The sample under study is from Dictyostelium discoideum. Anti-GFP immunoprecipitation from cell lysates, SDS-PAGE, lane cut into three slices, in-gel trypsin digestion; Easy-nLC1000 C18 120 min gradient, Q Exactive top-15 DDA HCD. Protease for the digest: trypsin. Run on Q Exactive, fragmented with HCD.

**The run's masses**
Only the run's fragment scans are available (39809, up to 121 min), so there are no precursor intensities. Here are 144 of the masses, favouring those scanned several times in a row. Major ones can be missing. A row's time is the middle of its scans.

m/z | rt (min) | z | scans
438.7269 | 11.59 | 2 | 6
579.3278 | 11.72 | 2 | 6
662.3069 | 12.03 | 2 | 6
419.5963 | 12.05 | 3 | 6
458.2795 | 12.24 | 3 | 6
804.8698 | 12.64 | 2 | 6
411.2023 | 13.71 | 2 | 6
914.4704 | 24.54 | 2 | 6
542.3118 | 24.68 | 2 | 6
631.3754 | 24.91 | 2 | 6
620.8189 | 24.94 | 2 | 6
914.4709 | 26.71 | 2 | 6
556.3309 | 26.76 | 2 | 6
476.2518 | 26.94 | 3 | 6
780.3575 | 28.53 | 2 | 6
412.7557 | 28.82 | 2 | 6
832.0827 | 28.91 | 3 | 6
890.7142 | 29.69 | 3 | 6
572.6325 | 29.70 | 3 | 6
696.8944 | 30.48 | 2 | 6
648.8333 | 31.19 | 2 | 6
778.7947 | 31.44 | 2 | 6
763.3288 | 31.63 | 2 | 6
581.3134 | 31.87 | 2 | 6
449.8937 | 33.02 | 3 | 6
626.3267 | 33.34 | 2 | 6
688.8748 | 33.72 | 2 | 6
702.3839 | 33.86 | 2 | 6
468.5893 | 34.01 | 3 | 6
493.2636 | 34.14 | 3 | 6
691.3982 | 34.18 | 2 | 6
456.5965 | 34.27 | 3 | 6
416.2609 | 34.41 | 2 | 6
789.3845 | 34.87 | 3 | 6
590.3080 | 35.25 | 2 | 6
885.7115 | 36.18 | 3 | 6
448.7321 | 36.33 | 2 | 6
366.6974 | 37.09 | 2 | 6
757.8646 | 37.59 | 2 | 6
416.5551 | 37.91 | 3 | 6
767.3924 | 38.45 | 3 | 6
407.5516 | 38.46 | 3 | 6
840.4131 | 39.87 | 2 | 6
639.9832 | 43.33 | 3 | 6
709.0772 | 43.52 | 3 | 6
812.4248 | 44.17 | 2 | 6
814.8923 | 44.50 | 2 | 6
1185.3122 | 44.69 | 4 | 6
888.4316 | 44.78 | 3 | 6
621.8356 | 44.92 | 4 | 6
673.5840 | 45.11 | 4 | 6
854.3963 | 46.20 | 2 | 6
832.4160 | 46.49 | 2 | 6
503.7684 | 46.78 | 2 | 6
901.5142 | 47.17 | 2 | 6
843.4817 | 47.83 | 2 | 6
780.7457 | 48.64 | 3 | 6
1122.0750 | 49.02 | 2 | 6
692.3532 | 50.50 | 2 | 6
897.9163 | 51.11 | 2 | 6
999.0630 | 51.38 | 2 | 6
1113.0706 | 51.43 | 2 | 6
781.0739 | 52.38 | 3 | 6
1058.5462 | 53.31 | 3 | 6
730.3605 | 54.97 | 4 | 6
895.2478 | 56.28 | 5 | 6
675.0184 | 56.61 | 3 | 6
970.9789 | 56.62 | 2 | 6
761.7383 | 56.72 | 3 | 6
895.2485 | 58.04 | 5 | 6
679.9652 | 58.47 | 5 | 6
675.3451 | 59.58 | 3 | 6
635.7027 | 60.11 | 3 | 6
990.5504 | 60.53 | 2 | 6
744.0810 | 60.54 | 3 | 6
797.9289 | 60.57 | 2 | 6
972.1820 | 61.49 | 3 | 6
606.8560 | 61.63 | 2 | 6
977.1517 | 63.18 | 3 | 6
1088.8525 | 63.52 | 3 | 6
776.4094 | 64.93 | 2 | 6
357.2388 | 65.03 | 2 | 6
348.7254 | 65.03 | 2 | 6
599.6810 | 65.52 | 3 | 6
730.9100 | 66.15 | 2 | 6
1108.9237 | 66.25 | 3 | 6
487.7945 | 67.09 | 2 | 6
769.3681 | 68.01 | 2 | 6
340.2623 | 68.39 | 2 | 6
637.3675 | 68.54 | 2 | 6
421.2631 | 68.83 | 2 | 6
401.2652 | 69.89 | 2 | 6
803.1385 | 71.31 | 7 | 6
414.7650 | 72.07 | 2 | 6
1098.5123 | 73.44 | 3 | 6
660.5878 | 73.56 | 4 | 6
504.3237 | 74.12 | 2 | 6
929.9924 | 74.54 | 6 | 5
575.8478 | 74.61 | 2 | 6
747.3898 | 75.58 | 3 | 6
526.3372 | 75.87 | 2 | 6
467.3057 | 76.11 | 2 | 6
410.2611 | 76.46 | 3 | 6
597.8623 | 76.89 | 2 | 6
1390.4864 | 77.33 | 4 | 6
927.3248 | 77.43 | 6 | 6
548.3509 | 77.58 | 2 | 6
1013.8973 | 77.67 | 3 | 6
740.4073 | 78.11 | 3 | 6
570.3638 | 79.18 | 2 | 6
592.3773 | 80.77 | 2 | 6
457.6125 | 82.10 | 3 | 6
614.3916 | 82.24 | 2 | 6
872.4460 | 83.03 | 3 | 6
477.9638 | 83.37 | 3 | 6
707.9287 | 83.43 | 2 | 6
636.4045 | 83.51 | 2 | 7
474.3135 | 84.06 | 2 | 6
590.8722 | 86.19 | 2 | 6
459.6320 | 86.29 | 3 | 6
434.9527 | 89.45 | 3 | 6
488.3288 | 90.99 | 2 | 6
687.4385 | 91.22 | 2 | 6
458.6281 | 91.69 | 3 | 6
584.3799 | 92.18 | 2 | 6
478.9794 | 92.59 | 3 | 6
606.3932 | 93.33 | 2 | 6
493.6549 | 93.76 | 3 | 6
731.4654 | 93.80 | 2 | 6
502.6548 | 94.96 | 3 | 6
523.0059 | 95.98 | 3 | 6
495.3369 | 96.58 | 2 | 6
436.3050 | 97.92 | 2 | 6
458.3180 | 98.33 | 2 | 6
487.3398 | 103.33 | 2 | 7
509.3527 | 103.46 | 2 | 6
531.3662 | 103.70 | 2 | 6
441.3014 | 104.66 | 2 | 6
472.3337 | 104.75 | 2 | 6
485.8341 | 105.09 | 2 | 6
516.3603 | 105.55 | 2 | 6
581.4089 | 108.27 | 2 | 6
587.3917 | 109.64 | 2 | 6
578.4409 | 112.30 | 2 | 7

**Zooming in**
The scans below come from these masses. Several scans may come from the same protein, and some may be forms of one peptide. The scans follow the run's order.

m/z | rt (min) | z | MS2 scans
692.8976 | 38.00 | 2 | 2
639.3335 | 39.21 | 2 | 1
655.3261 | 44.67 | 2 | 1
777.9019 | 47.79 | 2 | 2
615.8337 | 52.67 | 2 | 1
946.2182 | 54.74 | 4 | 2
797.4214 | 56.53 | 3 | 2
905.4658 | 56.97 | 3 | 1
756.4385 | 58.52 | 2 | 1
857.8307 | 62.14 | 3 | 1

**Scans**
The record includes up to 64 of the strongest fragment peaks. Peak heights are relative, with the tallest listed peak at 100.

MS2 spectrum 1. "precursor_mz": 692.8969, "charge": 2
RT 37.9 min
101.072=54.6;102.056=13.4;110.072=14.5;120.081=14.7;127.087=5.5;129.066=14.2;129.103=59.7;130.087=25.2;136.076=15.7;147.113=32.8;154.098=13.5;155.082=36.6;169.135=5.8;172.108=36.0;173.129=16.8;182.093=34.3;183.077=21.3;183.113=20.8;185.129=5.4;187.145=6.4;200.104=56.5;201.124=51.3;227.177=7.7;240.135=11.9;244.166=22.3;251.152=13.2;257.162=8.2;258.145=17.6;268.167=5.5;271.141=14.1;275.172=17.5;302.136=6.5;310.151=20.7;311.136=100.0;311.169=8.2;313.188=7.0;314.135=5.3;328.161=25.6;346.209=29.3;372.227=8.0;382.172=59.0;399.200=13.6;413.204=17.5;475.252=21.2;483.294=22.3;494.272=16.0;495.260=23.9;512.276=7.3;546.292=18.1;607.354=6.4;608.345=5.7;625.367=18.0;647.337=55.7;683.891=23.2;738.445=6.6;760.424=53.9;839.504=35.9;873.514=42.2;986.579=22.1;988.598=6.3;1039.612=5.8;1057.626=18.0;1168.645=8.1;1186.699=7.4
Ion assignments:
147.113	y1
275.172	y2
346.209	y3
475.252	y4
546.292	y5
647.337	y6
760.424	y7
873.514	y8
986.579	y9
1057.626	y10
200.104	b2
328.161	b3
399.200	b4
512.276	b5
625.367	b6
738.445	b7
839.504	b8
129.103	y1-H2O
130.087	y1-NH3
257.162	y2-H2O
258.145	y2-NH3
1039.612	y10-H2O
1168.645	y11-NH3
182.093	b2-H2O
183.077	b2-NH3
310.151	b3-H2O
311.136	b3-NH3
382.172	b4-NH3
494.272	b5-H2O
495.260	b5-NH3
607.354	b6-H2O
608.345	b6-NH3
101.072	a1
172.108	a2
683.891	p-H2O++
185.129	int AL
227.177	int LL
271.141	int AQA
302.136	int TAE
313.188	int QAL
102.056	imm. E
Best hit: QAQALLITAEAQK [confident, 99%]
Source protein: Vacuolin-B (vacB, Q54WZ2)

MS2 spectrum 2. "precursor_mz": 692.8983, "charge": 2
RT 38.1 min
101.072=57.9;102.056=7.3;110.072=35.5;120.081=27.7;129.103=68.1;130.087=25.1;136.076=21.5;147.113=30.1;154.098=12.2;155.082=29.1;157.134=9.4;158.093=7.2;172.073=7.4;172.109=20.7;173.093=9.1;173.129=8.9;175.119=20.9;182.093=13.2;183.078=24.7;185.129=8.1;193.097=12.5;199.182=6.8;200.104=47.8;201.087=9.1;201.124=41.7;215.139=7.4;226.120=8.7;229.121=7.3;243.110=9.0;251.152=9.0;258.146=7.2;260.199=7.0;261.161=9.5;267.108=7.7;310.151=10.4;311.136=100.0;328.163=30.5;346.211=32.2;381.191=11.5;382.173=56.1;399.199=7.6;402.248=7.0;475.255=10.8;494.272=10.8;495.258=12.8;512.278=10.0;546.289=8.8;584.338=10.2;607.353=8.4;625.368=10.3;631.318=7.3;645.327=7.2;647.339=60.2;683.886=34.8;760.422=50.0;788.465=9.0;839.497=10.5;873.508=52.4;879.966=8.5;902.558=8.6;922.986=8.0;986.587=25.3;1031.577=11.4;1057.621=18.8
Same precursor as scan 1 and at about the same time. Recurring here: scan 1's y3, y4, y5, y6, y7, y8, y9 and y10.
Ion assignments:
147.113	y1
346.211	y3
475.255	y4
546.289	y5
647.339	y6
760.422	y7
873.508	y8
986.587	y9
1057.621	y10
200.104	b2
328.163	b3
399.199	b4
512.278	b5
625.368	b6
839.497	b8
129.103	y1-H2O
130.087	y1-NH3
258.146	y2-NH3
584.338	y11-H2O++
182.093	b2-H2O
183.078	b2-NH3
310.151	b3-H2O
311.136	b3-NH3
381.191	b4-H2O
382.173	b4-NH3
494.272	b5-H2O
495.258	b5-NH3
607.353	b6-H2O
101.072	a1
172.109	a2
683.886	p-H2O++
155.082	int TA-H2O
157.134	int AL-CO
173.093	int TA
185.129	int AL
201.087	int AE
215.139	int IT
102.056	imm. E
Best hit: QAQALLITAEAQK [confident, 99%]
Source protein: Vacuolin-B (vacB, Q54WZ2)

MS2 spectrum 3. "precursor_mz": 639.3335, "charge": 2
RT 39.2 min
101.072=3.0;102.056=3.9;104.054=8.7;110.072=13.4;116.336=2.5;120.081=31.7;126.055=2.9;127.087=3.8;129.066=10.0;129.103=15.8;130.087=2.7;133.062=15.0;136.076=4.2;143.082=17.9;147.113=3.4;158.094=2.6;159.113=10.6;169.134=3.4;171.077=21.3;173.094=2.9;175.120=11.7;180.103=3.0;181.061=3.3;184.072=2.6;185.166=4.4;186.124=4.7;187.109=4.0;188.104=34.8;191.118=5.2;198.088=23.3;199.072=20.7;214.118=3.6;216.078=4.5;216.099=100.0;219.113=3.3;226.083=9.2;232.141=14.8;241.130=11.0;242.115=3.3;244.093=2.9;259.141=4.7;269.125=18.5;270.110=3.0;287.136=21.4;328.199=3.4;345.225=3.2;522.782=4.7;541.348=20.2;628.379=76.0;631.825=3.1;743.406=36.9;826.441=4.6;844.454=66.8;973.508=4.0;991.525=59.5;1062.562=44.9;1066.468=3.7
Ion assignments:
175.120	y1
232.141	y2
345.225	y3
541.348	y5
628.379	y6
743.406	y7
844.454	y8
991.525	y9
1062.562	y10
216.099	b2
287.136	b3
158.094	y1-NH3
328.199	y3-NH3
826.441	y8-H2O
973.508	y9-H2O
522.782	y10-H2O++
198.088	b2-H2O
199.072	b2-NH3
269.125	b3-H2O
270.110	b3-NH3
188.104	a2
259.141	a3
173.094	int TA
191.118	int AF-CO
219.113	int AF
120.081	imm. F
Best hit: NTAFTDSPVLGR [confident, 99%]
Source protein: Vacuolin-B (vacB, Q54WZ2)

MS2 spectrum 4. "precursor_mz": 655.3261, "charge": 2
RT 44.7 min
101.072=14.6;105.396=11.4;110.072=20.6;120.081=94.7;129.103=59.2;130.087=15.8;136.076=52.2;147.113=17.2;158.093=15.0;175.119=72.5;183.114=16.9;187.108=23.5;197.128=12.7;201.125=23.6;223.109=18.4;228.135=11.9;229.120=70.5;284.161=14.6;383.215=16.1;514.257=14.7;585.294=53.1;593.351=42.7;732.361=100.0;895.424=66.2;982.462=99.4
Ion assignments:
175.119	y1
383.215	y3
514.257	y4
585.294	y5
732.361	y6
895.424	y7
982.462	y8
229.120	b2
158.093	y1-NH3
201.125	a2
187.108	int VS
110.072	imm. H
120.081	imm. F
136.076	imm. Y
Best hit: LDVSYFAMAHR [confident, 99%]
Source protein: Vacuolin-B (vacB, Q54WZ2)

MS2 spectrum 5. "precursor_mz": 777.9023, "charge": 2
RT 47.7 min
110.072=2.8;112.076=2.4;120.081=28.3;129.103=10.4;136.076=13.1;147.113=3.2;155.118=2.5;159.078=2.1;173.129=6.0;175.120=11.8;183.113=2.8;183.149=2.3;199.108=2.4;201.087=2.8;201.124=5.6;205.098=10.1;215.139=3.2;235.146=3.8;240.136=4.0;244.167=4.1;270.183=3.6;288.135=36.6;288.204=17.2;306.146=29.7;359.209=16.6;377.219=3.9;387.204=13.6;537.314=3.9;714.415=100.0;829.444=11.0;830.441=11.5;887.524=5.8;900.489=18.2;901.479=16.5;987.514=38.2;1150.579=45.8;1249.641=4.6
Ion assignments:
175.120	y1
288.204	y2
714.415	y6
829.444	y7
900.489	y8
987.514	y9
1150.579	y10
1249.641	y11
205.098	b2
306.146	b3
288.135	b3-H2O
387.204	b4-H2O
159.078	int GT
173.129	int TV-CO
183.113	int TV-H2O
199.108	int PT
201.124	int TV
120.081	imm. F
136.076	imm. Y
830.441	y7 iso1
Best hit: FGTVYSADPTVEIR [confident, 99%]
Source protein: Vacuolin-B (vacB, Q54WZ2)

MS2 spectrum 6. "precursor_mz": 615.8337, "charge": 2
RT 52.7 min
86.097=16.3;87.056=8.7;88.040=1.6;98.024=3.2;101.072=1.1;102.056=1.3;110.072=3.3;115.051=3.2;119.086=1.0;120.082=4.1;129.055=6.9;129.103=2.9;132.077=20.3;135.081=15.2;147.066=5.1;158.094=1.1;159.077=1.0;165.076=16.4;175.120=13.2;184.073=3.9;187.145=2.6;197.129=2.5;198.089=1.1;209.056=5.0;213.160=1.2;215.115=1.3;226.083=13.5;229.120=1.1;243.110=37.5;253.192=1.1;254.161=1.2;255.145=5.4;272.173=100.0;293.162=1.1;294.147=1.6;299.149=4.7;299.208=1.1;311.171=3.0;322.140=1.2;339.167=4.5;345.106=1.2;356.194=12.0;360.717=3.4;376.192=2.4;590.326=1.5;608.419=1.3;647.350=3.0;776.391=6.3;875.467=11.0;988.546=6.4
Ion assignments:
175.120	y1
272.173	y2
647.350	y5
776.391	y6
875.467	y7
988.546	y8
243.110	b2
356.194	b3
158.094	y1-NH3
254.161	y2-H2O
255.145	y2-NH3
226.083	b2-NH3
339.167	b3-NH3
87.056	a1
215.115	a2
213.160	int IV
229.120	int VE
86.097	imm. L/I
88.040	imm. D
101.072	imm. Q
102.056	imm. E
120.082	imm. F
Best hit: NQIVELFDPR [confident, 99%]
Source protein: Vacuolin-B (vacB, Q54WZ2)

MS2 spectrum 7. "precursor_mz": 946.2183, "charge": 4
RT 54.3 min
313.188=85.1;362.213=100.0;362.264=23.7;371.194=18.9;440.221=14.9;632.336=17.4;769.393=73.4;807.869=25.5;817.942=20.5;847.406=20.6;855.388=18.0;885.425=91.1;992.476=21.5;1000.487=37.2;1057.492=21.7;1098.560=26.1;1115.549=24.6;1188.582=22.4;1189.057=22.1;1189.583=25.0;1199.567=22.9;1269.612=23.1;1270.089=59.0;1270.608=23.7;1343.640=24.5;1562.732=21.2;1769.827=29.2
Ion assignments:
632.336	y5
769.393	y6
1098.560	y9
1769.827	y16
885.425	y16++
1057.492	y19++
1269.612	y22++
313.188	b3
371.194	int LQE
Best hit: AIQLSTLQEIM[Oxidation]YFNDTKPSANSTNETVHTIQDR [tentative, 60%]; or another sequence or form [tentative, 40%]
Source protein: Vacuolin-B (vacB, Q54WZ2), if the peptide is right

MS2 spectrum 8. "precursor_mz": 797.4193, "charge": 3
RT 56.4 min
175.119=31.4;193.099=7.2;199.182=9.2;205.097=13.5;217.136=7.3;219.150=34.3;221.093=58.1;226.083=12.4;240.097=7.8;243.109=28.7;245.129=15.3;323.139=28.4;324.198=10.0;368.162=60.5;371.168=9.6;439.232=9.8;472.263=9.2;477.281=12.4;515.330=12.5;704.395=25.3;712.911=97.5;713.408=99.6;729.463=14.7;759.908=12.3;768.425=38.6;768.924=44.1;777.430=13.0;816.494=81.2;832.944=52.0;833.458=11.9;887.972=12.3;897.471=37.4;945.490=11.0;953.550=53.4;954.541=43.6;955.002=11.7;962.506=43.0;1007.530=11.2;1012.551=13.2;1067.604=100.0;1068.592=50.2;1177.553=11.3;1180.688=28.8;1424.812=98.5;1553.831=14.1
Ion assignments:
175.119	y1
515.330	y4
729.463	y6
816.494	y7
953.550	y8
477.281	y8++
1067.604	y9
1180.688	y10
1424.812	y12
712.911	y12++
1553.831	y13
777.430	y13++
962.506	y16++
221.093	b2
368.162	b3
704.395	y12-NH3++
768.425	y13-H2O++
768.924	y13-NH3++
832.944	y14-NH3++
193.099	a2
205.097	int GF
217.136	int PF-CO
243.109	int NQ
245.129	int PF
371.168	int NQQ
439.232	int HSTI
713.408	y12++ iso1
Best hit: YGFVNQQEPFINHSTINILR [confident, 99%]
Source protein: Vacuolin-B (vacB, Q54WZ2)

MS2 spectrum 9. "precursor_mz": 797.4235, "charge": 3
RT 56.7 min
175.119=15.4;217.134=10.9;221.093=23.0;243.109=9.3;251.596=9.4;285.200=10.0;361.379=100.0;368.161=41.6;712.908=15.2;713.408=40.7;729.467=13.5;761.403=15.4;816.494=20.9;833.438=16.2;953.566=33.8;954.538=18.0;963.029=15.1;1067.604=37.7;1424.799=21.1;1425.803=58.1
Same precursor as scan 8 and at about the same time. Recurring here: scan 8's b3, y1, y6, y7, y8, y9, y12 and y12++.
Ion assignments:
175.119	y1
729.467	y6
816.494	y7
953.566	y8
1067.604	y9
1424.799	y12
712.908	y12++
221.093	b2
368.161	b3
243.109	int NQ
Best hit: YGFVNQQEPFINHSTINILR [fairly confident, 90%]
Source protein: Vacuolin-B (vacB, Q54WZ2)

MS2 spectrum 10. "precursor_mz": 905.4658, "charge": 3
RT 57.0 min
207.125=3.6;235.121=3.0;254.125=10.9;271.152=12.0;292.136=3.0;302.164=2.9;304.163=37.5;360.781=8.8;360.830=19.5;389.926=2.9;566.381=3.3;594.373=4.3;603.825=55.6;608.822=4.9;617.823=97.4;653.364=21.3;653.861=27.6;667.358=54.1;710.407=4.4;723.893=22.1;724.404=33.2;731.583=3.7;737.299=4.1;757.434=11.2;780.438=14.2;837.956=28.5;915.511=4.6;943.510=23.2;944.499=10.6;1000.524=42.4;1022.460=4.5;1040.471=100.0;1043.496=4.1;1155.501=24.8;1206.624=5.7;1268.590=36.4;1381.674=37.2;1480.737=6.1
Ion assignments:
304.163	y2
1040.471	y8
1155.501	y9
1268.590	y10
1381.674	y11
1480.737	y12
271.152	b2
594.373	b5
757.434	b6
943.510	b8
1000.524	b9
617.823	b11++
667.358	b12++
723.893	b13++
780.438	b14++
837.956	b15++
1022.460	y8-H2O
254.125	b2-NH3
608.822	b11-H2O++
566.381	a5
915.511	a8
207.125	int PH-CO
235.121	int PH
Best hit: NRPIIYGEGPHVIIDPTFEFDER [confident, 99%]
Source protein: Vacuolin-B (vacB, Q54WZ2)

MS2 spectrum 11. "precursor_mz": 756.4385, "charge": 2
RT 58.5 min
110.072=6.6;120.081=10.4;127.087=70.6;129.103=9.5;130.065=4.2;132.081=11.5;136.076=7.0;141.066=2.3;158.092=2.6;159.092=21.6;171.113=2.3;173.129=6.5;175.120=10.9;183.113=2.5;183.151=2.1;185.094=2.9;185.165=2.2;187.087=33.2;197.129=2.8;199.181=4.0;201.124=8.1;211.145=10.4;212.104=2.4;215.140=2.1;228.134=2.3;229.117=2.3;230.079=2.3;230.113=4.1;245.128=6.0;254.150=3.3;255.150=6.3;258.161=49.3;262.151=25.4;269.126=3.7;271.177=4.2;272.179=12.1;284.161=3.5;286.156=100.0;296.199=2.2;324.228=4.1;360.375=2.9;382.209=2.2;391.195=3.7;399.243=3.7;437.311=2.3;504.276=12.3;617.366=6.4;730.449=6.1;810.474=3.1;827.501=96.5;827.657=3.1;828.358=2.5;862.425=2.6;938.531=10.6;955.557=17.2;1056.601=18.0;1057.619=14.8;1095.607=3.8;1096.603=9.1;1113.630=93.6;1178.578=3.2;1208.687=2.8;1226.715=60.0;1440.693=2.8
Ion assignments:
175.120	y1
262.151	y2
391.195	y3
504.276	y4
617.366	y5
730.449	y6
827.501	y7
955.557	y8
1056.601	y9
1113.630	y10
1226.715	y11
286.156	b2
399.243	b3
158.092	y1-NH3
245.128	y2-NH3
810.474	y7-NH3
938.531	y8-NH3
1096.603	y10-NH3
258.161	a2
171.113	int IG
183.151	int PL-CO
211.145	int PL
212.104	int TQ-H2O
230.113	int TQ
324.228	int PLI
437.311	int PLIL
159.092	imm. W
Best hit: VWIGTQPLILESR [confident, 99%]
Source protein: Vacuolin-B (vacB, Q54WZ2)

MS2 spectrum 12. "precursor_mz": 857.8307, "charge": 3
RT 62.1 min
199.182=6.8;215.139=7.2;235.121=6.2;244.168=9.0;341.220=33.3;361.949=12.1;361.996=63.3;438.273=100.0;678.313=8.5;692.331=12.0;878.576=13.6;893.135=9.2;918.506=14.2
Ion assignments:
244.168	y2
341.220	y3
438.273	y4
878.576	y8
918.506	b9
199.182	a2
215.139	int IT
235.121	int PH
Best hit: IIPHTGEVAITYNNGILTIIPPPK [tentative, 60%]; or another sequence or form [tentative, 40%]
Source protein: Vacuolin-B (vacB, Q54WZ2), if the peptide is right

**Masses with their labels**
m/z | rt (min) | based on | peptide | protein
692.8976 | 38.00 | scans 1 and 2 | QAQALLITAEAQK | vacB
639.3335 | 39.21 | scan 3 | NTAFTDSPVLGR | vacB
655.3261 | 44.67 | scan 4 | LDVSYFAMAHR | vacB
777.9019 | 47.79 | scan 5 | FGTVYSADPTVEIR | vacB
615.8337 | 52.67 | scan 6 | NQIVELFDPR | vacB
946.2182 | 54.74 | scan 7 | AIQLSTLQEIM[Oxidation]YFNDTKPSANSTNETVHTIQDR (uncertain) | vacB, if the peptide is right
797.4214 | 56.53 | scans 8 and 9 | YGFVNQQEPFINHSTINILR | vacB
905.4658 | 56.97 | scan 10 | NRPIIYGEGPHVIIDPTFEFDER | vacB
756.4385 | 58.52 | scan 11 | VWIGTQPLILESR | vacB
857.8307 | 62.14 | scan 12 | IIPHTGEVAITYNNGILTIIPPPK (uncertain) | vacB, if the peptide is right

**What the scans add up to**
- Scans 1, 2, 3, 4, 5, 6, 8, 9, 10 and 11: 8 peptides of Vacuolin-B (vacB, Q54WZ2). These scans cover residues 73-84, 89-109, 113-126, 160-202, 211-223 and 516-528 of its 592 residues. Scans 7 and 12 may belong here too.